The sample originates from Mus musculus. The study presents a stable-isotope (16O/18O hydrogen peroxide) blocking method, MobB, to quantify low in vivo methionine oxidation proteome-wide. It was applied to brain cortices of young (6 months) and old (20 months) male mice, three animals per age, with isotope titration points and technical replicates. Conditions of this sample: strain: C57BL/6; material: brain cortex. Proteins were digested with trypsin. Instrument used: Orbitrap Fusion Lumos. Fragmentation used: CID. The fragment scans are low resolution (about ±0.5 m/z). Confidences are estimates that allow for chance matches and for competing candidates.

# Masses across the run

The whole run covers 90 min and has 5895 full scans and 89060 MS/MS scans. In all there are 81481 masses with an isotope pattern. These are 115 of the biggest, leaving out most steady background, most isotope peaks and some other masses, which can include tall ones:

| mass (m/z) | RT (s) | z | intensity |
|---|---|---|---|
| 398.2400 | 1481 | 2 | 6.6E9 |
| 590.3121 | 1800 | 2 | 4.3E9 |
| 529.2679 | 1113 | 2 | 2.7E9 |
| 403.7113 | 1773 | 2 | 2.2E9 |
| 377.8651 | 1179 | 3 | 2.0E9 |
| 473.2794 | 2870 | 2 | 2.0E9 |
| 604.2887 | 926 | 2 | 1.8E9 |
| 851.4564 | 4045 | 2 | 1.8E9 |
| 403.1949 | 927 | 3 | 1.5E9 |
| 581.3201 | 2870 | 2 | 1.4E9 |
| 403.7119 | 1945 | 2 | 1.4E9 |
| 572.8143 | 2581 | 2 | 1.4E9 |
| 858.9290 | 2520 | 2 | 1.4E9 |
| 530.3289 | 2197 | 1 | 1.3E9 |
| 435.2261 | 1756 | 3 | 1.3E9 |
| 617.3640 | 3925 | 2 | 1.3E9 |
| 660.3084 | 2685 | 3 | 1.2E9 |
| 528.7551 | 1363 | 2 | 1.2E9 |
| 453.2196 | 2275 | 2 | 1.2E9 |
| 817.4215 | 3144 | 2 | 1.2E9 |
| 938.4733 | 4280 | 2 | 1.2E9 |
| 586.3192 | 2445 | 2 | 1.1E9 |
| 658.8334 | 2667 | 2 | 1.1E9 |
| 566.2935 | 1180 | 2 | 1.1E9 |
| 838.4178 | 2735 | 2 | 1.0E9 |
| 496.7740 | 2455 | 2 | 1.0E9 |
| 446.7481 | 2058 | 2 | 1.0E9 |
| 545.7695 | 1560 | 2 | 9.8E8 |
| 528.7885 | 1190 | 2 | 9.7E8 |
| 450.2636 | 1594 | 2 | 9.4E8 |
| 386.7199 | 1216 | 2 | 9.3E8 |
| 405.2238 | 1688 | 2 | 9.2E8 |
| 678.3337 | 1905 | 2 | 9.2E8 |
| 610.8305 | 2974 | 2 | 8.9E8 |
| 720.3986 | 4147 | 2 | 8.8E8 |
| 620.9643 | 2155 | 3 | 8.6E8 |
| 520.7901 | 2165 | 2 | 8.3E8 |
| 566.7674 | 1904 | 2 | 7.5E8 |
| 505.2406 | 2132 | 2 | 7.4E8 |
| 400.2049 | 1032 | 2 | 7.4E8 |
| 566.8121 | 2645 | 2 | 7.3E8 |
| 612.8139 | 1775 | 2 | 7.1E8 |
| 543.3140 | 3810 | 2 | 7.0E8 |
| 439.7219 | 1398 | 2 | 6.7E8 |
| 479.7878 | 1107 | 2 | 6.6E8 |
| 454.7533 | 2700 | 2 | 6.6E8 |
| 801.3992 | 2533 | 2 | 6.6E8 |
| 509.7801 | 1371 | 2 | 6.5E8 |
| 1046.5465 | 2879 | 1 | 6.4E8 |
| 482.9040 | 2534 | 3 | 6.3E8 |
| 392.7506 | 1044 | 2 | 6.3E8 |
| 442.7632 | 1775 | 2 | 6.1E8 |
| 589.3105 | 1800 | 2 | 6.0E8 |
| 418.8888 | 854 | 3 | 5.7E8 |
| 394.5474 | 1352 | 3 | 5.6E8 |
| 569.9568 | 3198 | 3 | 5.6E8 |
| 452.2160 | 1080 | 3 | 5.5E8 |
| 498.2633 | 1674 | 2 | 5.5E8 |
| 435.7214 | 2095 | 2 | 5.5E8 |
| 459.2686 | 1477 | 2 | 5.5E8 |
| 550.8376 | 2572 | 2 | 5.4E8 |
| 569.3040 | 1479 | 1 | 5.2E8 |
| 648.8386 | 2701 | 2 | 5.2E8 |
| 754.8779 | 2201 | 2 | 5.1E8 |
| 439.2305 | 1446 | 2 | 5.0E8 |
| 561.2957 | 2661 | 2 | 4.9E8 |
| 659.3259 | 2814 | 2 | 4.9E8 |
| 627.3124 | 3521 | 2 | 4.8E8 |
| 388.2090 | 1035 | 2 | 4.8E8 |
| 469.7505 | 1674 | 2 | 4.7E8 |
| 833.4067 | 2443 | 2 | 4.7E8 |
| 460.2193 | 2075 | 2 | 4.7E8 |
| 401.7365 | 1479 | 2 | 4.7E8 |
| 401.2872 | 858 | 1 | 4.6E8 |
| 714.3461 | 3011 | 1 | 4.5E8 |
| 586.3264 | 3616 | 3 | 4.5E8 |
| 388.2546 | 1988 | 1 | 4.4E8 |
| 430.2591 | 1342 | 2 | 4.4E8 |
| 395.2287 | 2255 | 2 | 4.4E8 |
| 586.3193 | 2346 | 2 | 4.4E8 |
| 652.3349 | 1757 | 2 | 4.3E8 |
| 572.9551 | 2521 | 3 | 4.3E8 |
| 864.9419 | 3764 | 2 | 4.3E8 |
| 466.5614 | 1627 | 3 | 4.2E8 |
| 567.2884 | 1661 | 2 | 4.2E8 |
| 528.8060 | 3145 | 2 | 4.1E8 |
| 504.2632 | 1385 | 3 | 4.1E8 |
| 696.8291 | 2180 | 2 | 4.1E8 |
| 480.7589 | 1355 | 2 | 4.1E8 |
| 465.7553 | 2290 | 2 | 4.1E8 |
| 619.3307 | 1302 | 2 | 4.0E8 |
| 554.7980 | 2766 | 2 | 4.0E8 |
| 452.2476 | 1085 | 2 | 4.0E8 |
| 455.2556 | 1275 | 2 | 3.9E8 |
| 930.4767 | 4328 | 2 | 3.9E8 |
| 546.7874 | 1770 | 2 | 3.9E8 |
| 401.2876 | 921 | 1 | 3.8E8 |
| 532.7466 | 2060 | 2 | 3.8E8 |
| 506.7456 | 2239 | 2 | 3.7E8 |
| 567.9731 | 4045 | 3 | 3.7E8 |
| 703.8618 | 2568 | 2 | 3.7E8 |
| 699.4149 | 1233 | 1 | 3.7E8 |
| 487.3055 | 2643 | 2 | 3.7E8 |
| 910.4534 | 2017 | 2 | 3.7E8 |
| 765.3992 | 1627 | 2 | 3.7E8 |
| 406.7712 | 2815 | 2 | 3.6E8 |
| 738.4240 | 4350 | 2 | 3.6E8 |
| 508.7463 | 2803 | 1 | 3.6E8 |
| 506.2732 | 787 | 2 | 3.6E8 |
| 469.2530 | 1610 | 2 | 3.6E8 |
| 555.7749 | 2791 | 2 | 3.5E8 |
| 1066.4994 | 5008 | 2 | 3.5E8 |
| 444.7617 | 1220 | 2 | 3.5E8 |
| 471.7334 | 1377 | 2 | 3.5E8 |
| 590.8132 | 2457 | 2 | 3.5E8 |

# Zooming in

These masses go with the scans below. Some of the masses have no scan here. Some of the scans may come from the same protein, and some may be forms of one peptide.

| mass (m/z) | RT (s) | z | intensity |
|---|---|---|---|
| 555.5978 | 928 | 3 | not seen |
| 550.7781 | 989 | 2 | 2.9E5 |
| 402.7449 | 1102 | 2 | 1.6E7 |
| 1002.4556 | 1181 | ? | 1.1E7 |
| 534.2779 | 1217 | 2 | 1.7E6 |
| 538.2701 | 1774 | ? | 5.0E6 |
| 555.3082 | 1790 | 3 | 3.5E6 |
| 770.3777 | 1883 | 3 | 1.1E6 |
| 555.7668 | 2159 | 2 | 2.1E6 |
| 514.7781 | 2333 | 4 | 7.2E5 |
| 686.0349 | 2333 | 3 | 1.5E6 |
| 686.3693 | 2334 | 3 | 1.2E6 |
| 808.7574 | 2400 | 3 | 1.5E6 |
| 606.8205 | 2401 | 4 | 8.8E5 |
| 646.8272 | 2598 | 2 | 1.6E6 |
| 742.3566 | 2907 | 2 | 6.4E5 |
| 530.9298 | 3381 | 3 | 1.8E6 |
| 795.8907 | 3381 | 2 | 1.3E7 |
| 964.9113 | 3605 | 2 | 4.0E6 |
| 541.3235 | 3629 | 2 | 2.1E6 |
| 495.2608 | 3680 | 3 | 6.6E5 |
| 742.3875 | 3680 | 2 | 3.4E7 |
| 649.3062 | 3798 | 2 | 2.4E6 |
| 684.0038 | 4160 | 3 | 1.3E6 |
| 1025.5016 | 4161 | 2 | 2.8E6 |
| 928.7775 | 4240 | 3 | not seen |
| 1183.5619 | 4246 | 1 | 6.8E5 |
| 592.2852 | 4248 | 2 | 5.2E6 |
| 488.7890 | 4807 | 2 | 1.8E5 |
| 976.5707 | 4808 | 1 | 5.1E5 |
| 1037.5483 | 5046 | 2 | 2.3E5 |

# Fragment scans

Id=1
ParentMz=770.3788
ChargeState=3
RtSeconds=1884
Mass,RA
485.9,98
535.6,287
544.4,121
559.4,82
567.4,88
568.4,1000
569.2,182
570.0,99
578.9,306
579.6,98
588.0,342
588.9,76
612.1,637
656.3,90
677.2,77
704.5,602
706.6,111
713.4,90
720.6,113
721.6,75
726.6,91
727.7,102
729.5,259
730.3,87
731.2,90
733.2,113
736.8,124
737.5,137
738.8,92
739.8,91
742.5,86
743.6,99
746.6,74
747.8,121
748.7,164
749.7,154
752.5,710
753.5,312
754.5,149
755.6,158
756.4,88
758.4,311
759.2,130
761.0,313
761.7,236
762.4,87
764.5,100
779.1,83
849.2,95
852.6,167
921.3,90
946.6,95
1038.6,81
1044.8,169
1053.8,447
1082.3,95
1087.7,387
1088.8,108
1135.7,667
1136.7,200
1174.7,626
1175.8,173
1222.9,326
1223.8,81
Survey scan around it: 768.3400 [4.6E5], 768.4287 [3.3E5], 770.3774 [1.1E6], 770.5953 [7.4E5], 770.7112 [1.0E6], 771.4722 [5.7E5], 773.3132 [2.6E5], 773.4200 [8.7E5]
Candidate sequences: unidentified

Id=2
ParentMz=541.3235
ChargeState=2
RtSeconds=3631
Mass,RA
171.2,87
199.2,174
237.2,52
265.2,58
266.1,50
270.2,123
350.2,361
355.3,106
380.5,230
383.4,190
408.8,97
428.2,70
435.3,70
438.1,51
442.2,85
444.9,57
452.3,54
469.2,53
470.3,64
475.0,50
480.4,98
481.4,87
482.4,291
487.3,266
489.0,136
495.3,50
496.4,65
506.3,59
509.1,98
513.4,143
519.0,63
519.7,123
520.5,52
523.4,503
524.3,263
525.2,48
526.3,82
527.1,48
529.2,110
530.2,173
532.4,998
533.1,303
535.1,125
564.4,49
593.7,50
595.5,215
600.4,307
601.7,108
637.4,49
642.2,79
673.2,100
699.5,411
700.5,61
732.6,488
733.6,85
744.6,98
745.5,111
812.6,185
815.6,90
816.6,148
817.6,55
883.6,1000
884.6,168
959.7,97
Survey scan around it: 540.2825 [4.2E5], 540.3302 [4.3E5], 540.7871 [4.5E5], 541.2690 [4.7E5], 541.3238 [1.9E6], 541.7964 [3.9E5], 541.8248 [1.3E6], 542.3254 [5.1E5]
Candidate sequences:
- VVAIVLHPFS (99%)
Explained peaks:
171.2: a2
199.2: b2
270.2: b3
350.2: y3
355.3: a4
383.4: b4
469.2: y4-18
470.3: y4-17
482.4: b5
487.3: y4
489.0: b9(2+)
532.4: precursor-18(2+)
595.5: b6
600.4: y5
699.5: y6
700.5: y6 13C
732.6: b7
733.6: b7 13C
812.6: y7
883.6: y8
884.6: y8 13C

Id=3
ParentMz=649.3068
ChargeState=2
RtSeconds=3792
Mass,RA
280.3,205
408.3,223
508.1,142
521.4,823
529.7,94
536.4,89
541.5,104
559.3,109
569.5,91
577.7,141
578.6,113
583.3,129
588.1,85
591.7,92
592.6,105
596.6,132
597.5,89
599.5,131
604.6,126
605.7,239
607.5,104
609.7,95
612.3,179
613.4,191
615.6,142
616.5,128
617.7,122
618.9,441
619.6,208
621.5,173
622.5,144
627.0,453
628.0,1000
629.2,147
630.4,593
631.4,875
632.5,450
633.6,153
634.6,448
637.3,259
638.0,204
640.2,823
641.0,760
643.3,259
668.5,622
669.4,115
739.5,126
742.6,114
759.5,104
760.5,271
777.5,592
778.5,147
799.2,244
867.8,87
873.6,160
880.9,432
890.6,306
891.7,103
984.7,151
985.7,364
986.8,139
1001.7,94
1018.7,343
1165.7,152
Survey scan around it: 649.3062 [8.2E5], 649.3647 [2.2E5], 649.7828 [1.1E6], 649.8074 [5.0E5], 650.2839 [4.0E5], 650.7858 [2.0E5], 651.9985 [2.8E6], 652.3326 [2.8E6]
Candidate sequences:
- LDENSAFLQFN (99%)
Explained peaks:
280.3: y2
408.3: y3
521.4: y4
559.3: b5
613.4: b6-17
630.4: b6
640.2: precursor-18(2+)
668.5: y5
669.4: y5 13C
739.5: y6
759.5: b7-18
760.5: b7-17
777.5: b7
778.5: b7 13C
873.6: b8-17
890.6: b8
891.7: b8 13C
1018.7: b9
1165.7: b10

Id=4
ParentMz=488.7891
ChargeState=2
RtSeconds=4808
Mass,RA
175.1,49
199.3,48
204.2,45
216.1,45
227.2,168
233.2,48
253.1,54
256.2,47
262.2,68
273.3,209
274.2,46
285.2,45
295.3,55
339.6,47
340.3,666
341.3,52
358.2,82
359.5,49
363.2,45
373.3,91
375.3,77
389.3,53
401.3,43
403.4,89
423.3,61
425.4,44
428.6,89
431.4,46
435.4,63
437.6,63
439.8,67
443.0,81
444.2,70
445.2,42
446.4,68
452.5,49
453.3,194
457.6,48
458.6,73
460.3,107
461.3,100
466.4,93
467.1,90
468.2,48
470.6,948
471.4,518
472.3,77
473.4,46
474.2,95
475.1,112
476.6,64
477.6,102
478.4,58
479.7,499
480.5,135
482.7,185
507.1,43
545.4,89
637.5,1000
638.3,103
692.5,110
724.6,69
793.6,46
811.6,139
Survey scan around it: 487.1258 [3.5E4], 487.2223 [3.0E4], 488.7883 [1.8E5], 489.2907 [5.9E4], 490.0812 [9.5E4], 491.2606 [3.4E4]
Candidate sequences:
- ILLPSLSSF (99%)
Explained peaks:
199.3: a2
227.2: b2
253.1: y2
340.3: b3 or y3
453.3: y4
479.7: precursor-18(2+)
637.5: b6 or y6
724.6: b7
793.6: b8-18
811.6: b8

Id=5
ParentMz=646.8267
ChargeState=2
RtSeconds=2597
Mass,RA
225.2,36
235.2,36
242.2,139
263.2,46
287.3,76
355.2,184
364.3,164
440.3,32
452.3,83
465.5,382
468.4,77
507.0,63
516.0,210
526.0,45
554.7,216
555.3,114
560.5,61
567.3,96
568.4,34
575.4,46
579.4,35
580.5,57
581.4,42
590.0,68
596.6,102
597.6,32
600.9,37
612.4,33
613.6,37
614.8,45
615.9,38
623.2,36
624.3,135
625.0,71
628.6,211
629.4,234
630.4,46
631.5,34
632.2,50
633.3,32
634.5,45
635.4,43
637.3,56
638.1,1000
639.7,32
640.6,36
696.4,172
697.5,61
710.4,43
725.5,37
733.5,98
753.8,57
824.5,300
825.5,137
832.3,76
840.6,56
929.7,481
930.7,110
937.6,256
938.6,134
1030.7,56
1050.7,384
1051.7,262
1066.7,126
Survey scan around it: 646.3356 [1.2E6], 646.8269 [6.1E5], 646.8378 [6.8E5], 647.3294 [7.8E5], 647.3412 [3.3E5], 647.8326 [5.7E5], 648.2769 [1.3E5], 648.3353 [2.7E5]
Candidate sequences:
- LQLLQ(+0.98)EDYNR (65%)
- LQLLQEDYN(+0.98)R (20%)
- LQLLQEDYNR as its M+1 isotope (5%)
Explained peaks (first sequence):
225.2: b2-17
242.2: b2
355.2: b3
440.3: a4
452.3: y3
468.4: b4
567.3: y4
568.4: y4 13C
579.4: b5-18
580.5: b5-17
638.1: precursor-18(2+)
696.4: y5
697.5: y5 13C
824.5: b7-17

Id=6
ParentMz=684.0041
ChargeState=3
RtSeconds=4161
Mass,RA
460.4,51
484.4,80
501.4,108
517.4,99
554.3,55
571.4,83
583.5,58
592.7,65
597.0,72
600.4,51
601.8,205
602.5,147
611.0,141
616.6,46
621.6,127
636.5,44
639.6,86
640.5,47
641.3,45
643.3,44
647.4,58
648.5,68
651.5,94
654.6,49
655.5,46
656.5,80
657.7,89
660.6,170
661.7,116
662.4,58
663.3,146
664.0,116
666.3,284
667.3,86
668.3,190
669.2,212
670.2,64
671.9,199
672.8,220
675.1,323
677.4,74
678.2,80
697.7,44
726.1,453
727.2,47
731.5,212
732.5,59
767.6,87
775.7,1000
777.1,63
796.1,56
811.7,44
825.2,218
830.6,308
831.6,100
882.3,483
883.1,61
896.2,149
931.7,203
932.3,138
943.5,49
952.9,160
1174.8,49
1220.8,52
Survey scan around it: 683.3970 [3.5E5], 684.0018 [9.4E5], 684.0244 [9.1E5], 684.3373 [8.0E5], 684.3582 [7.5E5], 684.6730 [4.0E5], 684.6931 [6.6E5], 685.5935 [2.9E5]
Candidate sequences:
- ELGEDSAFGNSLVDVGEALK (90%)
Explained peaks:
460.4: y4
517.4: y5
554.3: b11(2+)
601.8: y12(2+) or b12-18(2+)
611.0: b12(2+)
651.5: b13-18(2+)
660.6: b13(2+)
675.1: y13(2+)
731.5: y7
732.5: y7 13C
767.6: b15(2+)
796.1: b16(2+)
811.7: y16(2+)
830.6: y8
831.6: y8 13C

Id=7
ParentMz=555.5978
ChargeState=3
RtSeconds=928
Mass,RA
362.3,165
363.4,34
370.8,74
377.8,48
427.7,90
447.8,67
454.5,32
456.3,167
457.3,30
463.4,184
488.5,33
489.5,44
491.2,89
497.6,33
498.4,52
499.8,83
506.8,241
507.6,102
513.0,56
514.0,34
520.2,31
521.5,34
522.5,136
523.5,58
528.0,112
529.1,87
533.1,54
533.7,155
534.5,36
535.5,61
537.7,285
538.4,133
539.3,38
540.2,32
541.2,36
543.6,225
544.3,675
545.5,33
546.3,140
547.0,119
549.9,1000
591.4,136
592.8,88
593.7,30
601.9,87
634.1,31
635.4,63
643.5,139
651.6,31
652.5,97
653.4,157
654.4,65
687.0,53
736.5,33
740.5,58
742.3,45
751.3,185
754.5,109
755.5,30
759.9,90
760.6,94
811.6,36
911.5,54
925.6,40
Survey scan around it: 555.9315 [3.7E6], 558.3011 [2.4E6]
Candidate sequences:
- VDHTTVTGNM(+15.99)QTSQK as its M+2 isotope (99%)
Explained peaks:
362.3: y3
363.4: y3 13C
377.8: b7(2+)
463.4: y4 or b9(2+)
528.0: b10-18(2+)
591.4: y5
635.4: b6-18
653.4: b6
654.4: b6 13C
754.5: b7
755.5: b7 13C
811.6: b8
925.6: b9

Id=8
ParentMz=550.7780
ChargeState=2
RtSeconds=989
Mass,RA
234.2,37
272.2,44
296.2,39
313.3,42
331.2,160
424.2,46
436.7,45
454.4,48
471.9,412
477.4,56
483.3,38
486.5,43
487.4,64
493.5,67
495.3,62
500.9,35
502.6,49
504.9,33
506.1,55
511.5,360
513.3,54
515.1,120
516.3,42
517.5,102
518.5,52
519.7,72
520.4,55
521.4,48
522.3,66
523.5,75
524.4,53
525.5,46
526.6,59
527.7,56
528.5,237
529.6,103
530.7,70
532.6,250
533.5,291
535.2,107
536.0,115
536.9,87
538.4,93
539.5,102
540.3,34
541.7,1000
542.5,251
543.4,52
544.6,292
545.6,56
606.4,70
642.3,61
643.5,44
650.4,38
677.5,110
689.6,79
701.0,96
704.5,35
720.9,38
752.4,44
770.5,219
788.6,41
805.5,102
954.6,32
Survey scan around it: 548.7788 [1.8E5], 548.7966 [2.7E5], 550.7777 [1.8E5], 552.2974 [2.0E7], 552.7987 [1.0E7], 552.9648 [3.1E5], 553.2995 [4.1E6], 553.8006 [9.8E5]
Candidate sequences:
- GTHQAFQPSK (99%)
Explained peaks:
234.2: y2
296.2: b3
313.3: y3-18
331.2: y3
424.2: b4
471.9: y8(2+)
477.4: b5-18
495.3: b5
541.7: precursor-18(2+)
606.4: y5
642.3: b6
677.5: y6
752.4: b7-18
770.5: b7
788.6: y7-17
805.5: y7
954.6: b9

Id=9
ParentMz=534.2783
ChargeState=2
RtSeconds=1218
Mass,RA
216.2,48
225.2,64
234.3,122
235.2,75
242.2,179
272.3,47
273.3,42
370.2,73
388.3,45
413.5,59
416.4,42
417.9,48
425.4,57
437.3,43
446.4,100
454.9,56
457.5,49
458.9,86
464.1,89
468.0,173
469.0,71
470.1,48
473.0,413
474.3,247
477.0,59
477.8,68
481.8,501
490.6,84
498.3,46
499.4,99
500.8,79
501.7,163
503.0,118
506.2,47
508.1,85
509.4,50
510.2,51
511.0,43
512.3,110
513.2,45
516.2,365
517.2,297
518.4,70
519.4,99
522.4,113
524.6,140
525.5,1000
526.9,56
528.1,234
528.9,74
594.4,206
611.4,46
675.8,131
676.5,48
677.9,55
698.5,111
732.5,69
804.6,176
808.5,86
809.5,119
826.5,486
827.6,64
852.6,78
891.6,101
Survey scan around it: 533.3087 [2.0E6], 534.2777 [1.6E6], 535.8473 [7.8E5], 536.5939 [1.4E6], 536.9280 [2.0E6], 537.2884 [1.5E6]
Candidate sequences:
- LQQSHPLSAS (99%)
Explained peaks:
225.2: b2-17
242.2: b2
370.2: b3
446.4: b8(2+)
457.5: b4
473.0: b9-18(2+)
474.3: y5
477.8: y9(2+)
481.8: b9(2+)
525.5: precursor-18(2+)
594.4: b5
611.4: y6
698.5: y7
804.6: b7
808.5: y8-18
809.5: y8-17
826.5: y8
827.6: y8 13C
891.6: b8

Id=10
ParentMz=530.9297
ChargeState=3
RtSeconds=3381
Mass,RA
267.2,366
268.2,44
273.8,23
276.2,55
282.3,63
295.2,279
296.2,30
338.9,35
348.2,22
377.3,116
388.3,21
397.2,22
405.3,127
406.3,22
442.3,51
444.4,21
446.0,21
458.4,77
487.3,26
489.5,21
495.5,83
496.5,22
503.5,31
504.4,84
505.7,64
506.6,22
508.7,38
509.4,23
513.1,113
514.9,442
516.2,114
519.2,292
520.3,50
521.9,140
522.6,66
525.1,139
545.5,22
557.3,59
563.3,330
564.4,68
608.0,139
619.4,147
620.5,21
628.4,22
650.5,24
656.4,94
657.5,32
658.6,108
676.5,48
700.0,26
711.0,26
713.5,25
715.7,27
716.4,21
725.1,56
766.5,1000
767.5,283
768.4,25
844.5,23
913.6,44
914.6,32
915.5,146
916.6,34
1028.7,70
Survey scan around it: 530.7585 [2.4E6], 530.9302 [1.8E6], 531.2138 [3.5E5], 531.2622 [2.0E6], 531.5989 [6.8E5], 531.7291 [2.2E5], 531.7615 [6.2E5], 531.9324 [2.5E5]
Candidate sequences:
- AASLDGAEEALWTTR (99%)
Explained peaks:
276.2: y2
377.3: y3
503.5: y8(2+)
514.9: b11(2+)
525.1: precursor-18(3+)
545.5: y4-18
563.3: y4
564.4: y4 13C
608.0: b12(2+)
658.6: b13(2+)
676.5: y5
725.1: y13(2+)
844.5: b9
915.5: b10
916.6: b10 13C
1028.7: b11

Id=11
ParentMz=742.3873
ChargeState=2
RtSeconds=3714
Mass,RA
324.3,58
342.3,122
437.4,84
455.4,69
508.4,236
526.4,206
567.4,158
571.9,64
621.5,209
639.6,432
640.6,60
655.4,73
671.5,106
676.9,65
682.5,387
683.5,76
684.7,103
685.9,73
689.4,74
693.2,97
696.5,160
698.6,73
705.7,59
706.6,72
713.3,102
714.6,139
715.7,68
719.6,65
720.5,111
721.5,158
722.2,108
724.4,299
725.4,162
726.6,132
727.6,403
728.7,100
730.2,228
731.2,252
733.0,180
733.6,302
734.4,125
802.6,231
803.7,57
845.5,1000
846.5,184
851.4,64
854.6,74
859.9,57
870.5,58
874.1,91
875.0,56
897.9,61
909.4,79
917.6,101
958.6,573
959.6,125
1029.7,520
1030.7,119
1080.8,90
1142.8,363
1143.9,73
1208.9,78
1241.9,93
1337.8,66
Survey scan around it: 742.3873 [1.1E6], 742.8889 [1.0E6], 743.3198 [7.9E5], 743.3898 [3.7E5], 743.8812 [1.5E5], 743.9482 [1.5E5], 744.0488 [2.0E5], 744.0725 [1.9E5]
Candidate sequences:
- ELVLALYDYQEK (99%)
Explained peaks:
324.3: b3-18
342.3: b3
437.4: b4-18
455.4: b4
508.4: b5-18
526.4: b5
567.4: y4
571.9: y9(2+)
621.5: b6-18 or y10(2+)
639.6: b6
640.6: b6 13C
682.5: y5
683.5: y5 13C
733.6: precursor-18(2+)
802.6: b7
803.7: b7 13C
845.5: y6
846.5: y6 13C
917.6: b8
958.6: y7
959.6: y7 13C
1029.7: y8
1030.7: y8 13C
1080.8: b9
1142.8: y9
1143.9: y9 13C
1208.9: b10
1241.9: y10

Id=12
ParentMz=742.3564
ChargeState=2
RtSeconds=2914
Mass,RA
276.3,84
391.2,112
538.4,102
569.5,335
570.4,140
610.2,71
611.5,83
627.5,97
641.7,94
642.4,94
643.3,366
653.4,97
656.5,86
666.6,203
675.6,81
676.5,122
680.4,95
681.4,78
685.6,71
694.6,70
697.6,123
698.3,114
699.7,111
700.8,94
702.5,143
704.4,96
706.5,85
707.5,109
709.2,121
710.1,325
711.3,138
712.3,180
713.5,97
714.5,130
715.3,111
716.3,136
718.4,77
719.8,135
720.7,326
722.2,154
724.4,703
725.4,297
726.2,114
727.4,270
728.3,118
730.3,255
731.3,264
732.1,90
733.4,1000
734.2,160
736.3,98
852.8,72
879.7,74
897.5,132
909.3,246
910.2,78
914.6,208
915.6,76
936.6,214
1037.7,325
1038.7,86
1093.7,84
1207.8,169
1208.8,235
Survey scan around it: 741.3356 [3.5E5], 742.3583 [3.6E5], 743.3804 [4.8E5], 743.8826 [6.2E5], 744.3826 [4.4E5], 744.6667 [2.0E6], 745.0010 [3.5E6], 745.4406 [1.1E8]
Candidate sequences:
- FEGLTGNVQFN(+0.98)EK (98%)
Explained peaks:
276.3: y2
391.2: y3
538.4: y4
666.6: y5
702.5: b7-17
733.4: precursor-18(2+)
879.7: y7
936.6: y8
1037.7: y9
1038.7: y9 13C
1093.7: b10
1207.8: y11
1208.8: b11

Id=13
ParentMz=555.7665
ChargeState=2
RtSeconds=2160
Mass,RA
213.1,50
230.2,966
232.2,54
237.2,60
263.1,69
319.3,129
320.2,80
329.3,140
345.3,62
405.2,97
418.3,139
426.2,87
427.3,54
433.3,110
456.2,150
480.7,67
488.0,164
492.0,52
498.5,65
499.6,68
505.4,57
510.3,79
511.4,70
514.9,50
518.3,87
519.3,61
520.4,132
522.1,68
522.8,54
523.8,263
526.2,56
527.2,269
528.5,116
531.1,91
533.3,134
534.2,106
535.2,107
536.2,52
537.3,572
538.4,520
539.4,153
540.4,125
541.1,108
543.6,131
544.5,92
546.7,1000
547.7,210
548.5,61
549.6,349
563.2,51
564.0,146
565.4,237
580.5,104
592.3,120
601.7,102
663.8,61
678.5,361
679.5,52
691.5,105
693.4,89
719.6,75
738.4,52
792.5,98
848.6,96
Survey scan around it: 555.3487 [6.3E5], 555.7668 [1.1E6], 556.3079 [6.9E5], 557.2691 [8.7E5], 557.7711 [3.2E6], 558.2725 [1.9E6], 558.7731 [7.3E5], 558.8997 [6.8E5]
Candidate sequences:
- M(+15.99)DGLLM(+15.99)VSGR (99%)
Explained peaks:
232.2: y2
263.1: b2
319.3: y3
320.2: b3
405.2: a4
418.3: y4
433.3: b4
546.7: precursor-18(2+)
565.4: y5
678.5: y6
679.5: y6 13C
693.4: b6
792.5: b7
848.6: y8

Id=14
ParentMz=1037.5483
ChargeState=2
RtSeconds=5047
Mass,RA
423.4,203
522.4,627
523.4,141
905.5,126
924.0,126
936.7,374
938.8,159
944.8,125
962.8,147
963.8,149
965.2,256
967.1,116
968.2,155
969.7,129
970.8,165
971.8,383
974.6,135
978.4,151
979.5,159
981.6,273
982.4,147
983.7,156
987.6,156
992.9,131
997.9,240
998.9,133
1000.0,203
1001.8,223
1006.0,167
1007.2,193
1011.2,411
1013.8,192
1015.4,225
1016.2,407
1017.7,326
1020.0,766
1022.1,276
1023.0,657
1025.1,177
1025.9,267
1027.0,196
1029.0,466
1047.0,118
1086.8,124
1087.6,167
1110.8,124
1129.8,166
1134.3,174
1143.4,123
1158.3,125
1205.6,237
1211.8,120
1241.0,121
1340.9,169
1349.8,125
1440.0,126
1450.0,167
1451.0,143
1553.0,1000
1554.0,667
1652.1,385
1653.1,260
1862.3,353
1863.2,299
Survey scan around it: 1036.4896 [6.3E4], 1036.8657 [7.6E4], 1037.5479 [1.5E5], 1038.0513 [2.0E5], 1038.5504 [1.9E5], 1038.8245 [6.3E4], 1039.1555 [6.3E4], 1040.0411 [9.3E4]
Candidate sequences:
- GESGFFPINYVEVIVPLPP (90%)
Explained peaks:
423.4: y4
522.4: y5
523.4: y5 13C
944.8: y9-18
962.8: y9
1029.0: precursor-18(2+)
1211.8: b11
1340.9: b12
1440.0: b13
1450.0: y13
1451.0: y13 13C
1553.0: b14
1554.0: b14 13C
1652.1: b15
1653.1: b15 13C
1862.3: b17
1863.2: b17 13C

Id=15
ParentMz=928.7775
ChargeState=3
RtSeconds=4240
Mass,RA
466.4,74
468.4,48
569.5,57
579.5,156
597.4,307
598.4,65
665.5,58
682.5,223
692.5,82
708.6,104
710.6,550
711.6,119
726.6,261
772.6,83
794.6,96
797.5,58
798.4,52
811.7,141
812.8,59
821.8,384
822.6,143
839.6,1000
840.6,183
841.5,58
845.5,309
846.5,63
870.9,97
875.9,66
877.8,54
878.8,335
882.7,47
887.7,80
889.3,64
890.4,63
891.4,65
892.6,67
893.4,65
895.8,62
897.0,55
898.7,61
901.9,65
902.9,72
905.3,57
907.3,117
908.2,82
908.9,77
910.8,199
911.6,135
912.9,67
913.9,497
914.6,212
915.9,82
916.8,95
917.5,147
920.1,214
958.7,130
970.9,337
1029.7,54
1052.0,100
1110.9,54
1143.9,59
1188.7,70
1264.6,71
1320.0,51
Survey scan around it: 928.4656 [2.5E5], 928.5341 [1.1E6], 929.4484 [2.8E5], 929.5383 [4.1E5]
Candidate sequences:
- QQ(+0.98)VAPMDDETGKELVLALYDYQEK (20%)
- Q(+0.98)QVAPMDDETGKELVLALYDYQEK (20%)
Explained peaks (first sequence):
682.5: y5
710.6: y18(3+)
772.6: b14(2+)
821.8: b15(2+)
845.5: y6
846.5: y6 13C
878.8: b16(2+)
913.9: b17(2+)
958.7: y7
970.9: b18(2+)
1029.7: y8
1052.0: b19(2+)

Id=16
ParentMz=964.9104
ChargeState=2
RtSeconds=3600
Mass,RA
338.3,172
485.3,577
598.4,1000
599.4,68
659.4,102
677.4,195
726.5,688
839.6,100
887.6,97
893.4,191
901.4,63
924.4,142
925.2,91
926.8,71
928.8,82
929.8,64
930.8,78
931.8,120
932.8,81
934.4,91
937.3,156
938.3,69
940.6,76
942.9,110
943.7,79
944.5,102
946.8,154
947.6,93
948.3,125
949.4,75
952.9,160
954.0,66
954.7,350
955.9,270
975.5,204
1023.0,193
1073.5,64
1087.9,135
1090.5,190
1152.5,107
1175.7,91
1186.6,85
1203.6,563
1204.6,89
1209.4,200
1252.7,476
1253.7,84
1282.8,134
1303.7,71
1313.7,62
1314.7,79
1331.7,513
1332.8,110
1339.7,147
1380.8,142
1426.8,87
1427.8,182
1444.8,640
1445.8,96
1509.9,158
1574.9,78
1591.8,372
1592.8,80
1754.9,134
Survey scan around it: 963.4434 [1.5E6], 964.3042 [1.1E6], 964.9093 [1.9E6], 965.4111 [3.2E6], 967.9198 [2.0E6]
Candidate sequences:
- QQYEQC[+47.9847]M[+15.9949]DLQLFYR (40%)
Explained peaks:
338.3: y2
485.3: y3
598.4: y4
599.4: y4 13C
659.4: b5-18
677.4: b5
726.5: y5
839.6: y6
954.7: y7
955.9: precursor-18(2+)
975.5: b7
1073.5: b8-17
1090.5: b8
1186.6: b9-17
1203.6: b9
1204.6: b9 13C
1252.7: y9
1253.7: y9 13C
1303.7: a10
1313.7: b10-18
1314.7: b10-17
1331.7: b10
1332.8: b10 13C
1380.8: y10
1426.8: b11-18
1444.8: b11
1445.8: b11 13C
1509.9: y11
1574.9: b12-17
1591.8: b12
1592.8: b12 13C
1754.9: b13

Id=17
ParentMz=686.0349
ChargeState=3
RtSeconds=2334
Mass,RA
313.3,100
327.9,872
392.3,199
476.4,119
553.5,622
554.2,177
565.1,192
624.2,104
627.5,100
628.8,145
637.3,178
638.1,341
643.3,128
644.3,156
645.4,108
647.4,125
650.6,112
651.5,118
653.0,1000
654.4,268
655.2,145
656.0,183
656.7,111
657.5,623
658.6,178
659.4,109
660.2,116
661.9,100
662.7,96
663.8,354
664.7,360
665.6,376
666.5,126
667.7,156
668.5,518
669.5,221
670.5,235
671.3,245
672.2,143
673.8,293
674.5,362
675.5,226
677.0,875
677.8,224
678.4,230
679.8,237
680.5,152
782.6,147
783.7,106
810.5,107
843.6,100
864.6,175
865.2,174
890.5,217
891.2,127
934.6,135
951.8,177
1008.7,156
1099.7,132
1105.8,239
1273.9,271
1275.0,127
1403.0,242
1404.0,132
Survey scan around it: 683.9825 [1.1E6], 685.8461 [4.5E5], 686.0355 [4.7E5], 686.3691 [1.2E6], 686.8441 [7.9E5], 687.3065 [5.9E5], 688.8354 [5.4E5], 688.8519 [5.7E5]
Candidate sequences:
- RREPDEPAPPEVLLQPGR (90%)
Explained peaks:
313.3: b2
327.9: b5(2+)
476.4: b8(2+)
553.5: y10(2+)
654.4: b5
665.6: y6-18
666.5: y6-18 13C
680.5: precursor-18(3+)
782.6: y7
864.6: b15(2+)
934.6: b8-17
951.8: b8
1008.7: y9
1105.8: y10
1273.9: y12
1275.0: y12 13C
1403.0: y13
1404.0: y13 13C

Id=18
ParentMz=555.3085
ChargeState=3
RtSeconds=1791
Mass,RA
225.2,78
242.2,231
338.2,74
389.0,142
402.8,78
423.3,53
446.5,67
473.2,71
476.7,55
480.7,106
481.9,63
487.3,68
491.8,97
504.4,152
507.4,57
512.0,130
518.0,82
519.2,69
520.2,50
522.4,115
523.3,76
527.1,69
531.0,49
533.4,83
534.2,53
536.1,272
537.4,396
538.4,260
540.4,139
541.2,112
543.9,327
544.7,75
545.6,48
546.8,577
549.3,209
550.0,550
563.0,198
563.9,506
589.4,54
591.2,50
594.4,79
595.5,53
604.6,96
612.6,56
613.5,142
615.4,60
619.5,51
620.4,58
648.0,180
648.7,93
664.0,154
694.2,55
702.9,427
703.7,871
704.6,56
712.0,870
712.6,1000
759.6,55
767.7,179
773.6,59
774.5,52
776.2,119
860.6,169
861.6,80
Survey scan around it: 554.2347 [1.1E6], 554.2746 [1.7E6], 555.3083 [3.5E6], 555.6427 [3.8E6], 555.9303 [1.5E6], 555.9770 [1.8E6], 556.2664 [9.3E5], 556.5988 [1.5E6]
Against scan 9, the neutral mass is about 596.36 Da heavier. Shared peaks include scan 9's b2, b5 and b8(2+). Moved by the same mass, divided by the ion's charge: scan 9's y9(2+) to 776.2 (y14(2+) here).
Candidate sequences:
- LQQSHPLSASQIQVK (99%)
Explained peaks:
225.2: b2-17
242.2: b2
402.8: b7(2+)
446.5: b8(2+)
518.0: y14(3+)
536.1: y10(2+)
589.4: b11(2+)
594.4: b5
604.6: y11(2+)
615.4: y5
648.0: y12(2+)
712.0: y13(2+)
759.6: b14(2+)
773.6: y7
776.2: y14(2+)
860.6: y8
861.6: y8 13C

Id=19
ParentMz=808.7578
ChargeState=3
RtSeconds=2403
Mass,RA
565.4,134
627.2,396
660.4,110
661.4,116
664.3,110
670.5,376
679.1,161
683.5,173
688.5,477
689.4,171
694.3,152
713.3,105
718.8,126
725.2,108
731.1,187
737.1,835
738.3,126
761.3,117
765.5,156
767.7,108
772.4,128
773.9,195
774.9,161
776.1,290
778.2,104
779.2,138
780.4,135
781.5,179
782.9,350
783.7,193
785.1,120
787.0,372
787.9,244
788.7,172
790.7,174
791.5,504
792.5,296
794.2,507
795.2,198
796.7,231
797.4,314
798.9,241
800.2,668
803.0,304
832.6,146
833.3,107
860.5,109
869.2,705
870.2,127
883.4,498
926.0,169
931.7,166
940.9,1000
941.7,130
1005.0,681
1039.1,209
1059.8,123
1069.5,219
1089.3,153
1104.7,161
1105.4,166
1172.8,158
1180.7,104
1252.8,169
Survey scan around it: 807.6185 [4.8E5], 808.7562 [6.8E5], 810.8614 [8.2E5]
Candidate sequences:
- SEAEKDTVQALPVRPDLPETTK (99%)
Explained peaks:
627.2: y11(2+)
660.4: b6
670.5: y18(3+) or y6-18
683.5: y12(2+)
688.5: y6
689.4: y6 13C
737.1: y20(3+)
761.3: b7
782.9: y14(2+)
803.0: precursor-18(3+)
832.6: y15(2+)
869.2: b16(2+)
883.4: y16(2+)
940.9: y17(2+)
1005.0: y18(2+)
1069.5: y19(2+)
1089.3: b20(2+)
1104.7: y20(2+)

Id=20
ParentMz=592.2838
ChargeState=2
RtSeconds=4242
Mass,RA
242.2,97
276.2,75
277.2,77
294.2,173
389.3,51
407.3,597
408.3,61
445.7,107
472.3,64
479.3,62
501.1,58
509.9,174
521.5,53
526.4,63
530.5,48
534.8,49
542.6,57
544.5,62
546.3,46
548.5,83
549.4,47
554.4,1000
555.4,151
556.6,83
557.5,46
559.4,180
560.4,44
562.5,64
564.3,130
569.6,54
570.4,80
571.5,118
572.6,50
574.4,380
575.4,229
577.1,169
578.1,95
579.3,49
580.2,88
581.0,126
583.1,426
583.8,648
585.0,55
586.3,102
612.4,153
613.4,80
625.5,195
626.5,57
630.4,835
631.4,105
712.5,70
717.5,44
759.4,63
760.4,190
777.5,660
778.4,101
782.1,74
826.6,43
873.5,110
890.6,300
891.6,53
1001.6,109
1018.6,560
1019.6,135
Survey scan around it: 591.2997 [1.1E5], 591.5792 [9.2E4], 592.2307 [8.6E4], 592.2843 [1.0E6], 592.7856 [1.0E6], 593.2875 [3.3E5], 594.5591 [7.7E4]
Against scan 3, this peptide measures about 114.05 Da lighter. Shared peaks include that scan's b5, b6, b7, b8 and b9. Shifted by that mass: that scan's y3 to 294.2 (y2 here), y4 to 407.3 (y3 here), y5 to 554.4 (y4 here), y6 to 625.5 (y5 here).
Candidate sequences:
- LDENSAFLQF (99%)
Explained peaks:
276.2: y2-18
277.2: y2-17
294.2: y2
389.3: y3-18
407.3: y3
408.3: y3 13C
472.3: b4
554.4: y4
555.4: y4 13C
559.4: b5
560.4: b5 13C
583.1: precursor-18(2+)
612.4: b6-18
625.5: y5
626.5: y5 13C
630.4: b6
631.4: b6 13C
712.5: y6
759.4: b7-18
760.4: b7-17
777.5: b7
778.4: b7 13C
826.6: y7
873.5: b8-17
890.6: b8
891.6: b8 13C
1001.6: b9-17
1018.6: b9
1019.6: b9 13C

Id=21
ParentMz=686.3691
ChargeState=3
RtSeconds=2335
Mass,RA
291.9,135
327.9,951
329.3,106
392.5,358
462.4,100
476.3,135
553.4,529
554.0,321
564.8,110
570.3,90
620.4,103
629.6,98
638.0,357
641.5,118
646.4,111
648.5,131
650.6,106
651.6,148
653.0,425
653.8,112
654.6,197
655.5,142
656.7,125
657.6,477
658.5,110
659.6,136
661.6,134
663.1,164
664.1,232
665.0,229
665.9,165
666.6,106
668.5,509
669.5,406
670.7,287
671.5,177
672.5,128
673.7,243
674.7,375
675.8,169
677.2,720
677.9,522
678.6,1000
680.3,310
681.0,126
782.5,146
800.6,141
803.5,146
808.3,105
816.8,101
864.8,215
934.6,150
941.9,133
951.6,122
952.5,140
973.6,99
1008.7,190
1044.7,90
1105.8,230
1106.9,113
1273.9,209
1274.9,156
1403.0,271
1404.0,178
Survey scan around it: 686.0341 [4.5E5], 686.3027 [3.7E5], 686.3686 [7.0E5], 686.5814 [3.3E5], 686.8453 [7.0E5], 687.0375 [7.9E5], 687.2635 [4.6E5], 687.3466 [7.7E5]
Candidate sequences:
- RREPDEPAPPEVLLQPGR as its M+1 isotope (99%)
Explained peaks:
327.9: b5(2+)
329.3: y3
392.5: b6(2+)
476.3: b8(2+)
553.4: y10(2+)
654.6: b5
678.6: b12-18(2+)
680.3: precursor-18(3+)
800.6: b14(2+)
808.3: y15(2+)
864.8: b15(2+)
934.6: b8-17
941.9: b17(2+) or y17-18(2+)
951.6: b8
1008.7: y9
1105.8: y10
1106.9: y10 13C
1273.9: y12
1274.9: y12 13C
1403.0: y13
1404.0: y13 13C

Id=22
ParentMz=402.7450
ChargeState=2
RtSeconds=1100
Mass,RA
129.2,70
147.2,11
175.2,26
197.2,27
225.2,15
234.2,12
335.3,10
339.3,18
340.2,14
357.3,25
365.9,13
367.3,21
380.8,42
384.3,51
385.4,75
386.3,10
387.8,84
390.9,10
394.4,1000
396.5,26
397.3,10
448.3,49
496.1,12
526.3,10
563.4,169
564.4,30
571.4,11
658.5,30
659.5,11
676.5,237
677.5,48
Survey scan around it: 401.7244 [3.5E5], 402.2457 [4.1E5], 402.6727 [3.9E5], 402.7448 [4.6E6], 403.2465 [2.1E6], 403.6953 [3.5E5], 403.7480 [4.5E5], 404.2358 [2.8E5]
Candidate sequences:
- KIDITSK (99%)
Explained peaks:
129.2: y1-18
147.2: y1
234.2: y2
335.3: y3
357.3: b3
448.3: y4
563.4: y5
564.4: y5 13C
571.4: b5
676.5: y6
677.5: y6 13C

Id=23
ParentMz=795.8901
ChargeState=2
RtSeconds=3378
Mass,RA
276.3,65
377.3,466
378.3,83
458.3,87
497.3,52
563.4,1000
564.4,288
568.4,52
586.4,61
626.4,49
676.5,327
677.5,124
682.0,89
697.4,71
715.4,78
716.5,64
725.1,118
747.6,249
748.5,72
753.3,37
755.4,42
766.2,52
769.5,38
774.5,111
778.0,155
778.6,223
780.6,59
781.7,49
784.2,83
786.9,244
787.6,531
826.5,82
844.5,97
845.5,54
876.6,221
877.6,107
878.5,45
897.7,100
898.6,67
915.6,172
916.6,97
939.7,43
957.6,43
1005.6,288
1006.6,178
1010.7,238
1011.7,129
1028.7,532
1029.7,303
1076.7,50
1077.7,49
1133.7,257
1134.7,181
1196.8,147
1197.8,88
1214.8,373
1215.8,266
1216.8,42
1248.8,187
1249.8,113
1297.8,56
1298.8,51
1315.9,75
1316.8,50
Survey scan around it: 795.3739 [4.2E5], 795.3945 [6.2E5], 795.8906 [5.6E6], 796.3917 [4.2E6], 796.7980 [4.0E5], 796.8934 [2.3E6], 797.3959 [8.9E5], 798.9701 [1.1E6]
The same neutral mass as scan 10, at another charge and at about the same time. The peaks in common include scan 10's b9, b10, b11, y2, y3, y4, y5 and y13(2+).
Candidate sequences:
- AASLDGAEEALWTTR (99%)
Explained peaks:
276.3: y2
377.3: y3
378.3: y3 13C
458.3: b5
497.3: b6-18
563.4: y4
564.4: y4 13C
568.4: b7-18
586.4: b7
676.5: y5
677.5: y5 13C
697.4: b8-18
715.4: b8
725.1: y13(2+)
747.6: y6
748.5: y6 13C
786.9: precursor-18(2+)
826.5: b9-18
844.5: b9
845.5: b9 13C
876.6: y7
877.6: y7 13C
915.6: b10
916.6: b10 13C
1005.6: y8
1006.6: y8 13C
1010.7: b11-18
1011.7: b11-18 13C
1028.7: b11
1029.7: b11 13C
1076.7: y9
1133.7: y10
1134.7: y10 13C
1196.8: b12-18
1197.8: b12-18 13C
1214.8: b12
1215.8: b12 13C
1248.8: y11
1249.8: y11 13C
1297.8: b13-18
1298.8: b13-18 13C
1315.9: b13
1316.8: b13 13C

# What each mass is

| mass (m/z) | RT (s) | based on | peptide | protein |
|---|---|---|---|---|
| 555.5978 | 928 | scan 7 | VDHTTVTGNM(+15.99)QTSQK as its M+2 isotope | Gprin1 |
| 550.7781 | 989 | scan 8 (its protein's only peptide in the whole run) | GTHQAFQPSK | Usp19 (rests on one peptide) |
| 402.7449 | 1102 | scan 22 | KIDITSK | Sh3gl3 |
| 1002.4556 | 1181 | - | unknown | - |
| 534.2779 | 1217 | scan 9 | LQQSHPLSAS | Sptan1 |
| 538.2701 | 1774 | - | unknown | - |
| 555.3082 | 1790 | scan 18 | LQQSHPLSASQIQVK | Sptan1 |
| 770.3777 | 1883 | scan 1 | unknown | - |
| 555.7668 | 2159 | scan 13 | M(+15.99)DGLLM(+15.99)VSGR | Dip2b |
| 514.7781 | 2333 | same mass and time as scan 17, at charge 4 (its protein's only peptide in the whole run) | RREPDEPAPPEVLLQPGR | Dennd11 (rests on one peptide) |
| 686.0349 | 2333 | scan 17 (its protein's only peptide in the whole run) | RREPDEPAPPEVLLQPGR | Dennd11 (rests on one peptide) |
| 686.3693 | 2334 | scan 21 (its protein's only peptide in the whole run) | RREPDEPAPPEVLLQPGR as its M+1 isotope | Dennd11 (rests on one peptide) |
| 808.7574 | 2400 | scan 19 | SEAEKDTVQALPVRPDLPETTK | Fmn2 |
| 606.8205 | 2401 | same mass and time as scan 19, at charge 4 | SEAEKDTVQALPVRPDLPETTK | Fmn2 |
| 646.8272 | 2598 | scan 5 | LQLLQ(+0.98)EDYNR (modification uncertain) | Arhgef12 |
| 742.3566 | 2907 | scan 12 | FEGLTGNVQFN(+0.98)EK | Gria1 |
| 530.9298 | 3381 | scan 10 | AASLDGAEEALWTTR | Acsbg1 |
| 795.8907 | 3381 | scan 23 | AASLDGAEEALWTTR | Acsbg1 |
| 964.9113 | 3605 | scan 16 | QQYEQC[+47.9847]M[+15.9949]DLQLFYR (only a guess) | Sptan1, if the peptide is right |
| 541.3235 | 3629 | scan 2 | VVAIVLHPFS | Get1 |
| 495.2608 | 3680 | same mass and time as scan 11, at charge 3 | ELVLALYDYQEK | Sptan1 |
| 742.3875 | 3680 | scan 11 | ELVLALYDYQEK | Sptan1 |
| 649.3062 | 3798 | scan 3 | LDENSAFLQFN | Sptan1 |
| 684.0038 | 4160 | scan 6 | ELGEDSAFGNSLVDVGEALK | Sh3gl3 |
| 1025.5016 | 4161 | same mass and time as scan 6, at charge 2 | ELGEDSAFGNSLVDVGEALK | Sh3gl3 |
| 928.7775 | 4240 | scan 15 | QQ(+0.98)VAPMDDETGKELVLALYDYQEK (only a guess) | Sptan1, if the peptide is right |
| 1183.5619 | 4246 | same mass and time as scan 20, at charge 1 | LDENSAFLQF | Sptan1 |
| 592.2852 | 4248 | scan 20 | LDENSAFLQF | Sptan1 |
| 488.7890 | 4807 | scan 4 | ILLPSLSSF | Get1 |
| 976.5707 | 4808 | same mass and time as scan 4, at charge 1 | ILLPSLSSF | Get1 |
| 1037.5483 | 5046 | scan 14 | GESGFFPINYVEVIVPLPP | Sh3gl3 |

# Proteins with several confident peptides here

- Scans 2 and 4: 2 peptides of Guided entry of tail-anchored proteins factor 1 (Get1, Q8K0D7). These scans cover residues 26-34 and 165-174 of its 174 residues.
- Scans 3, 9, 11, 18 and 20: 5 peptides of Spectrin alpha chain, non-erythrocytic 1 (Sptan1, P16546). These scans cover residues 321-335, 970-981 and 1972-1982 of its 2472 residues. Scans 15 and 16 may belong here too.
- Scans 6, 14 and 22: 3 peptides of Endophilin-A3 (Sh3gl3, Q62421). These scans cover residues 39-45, 103-122 and 329-347 of its 347 residues.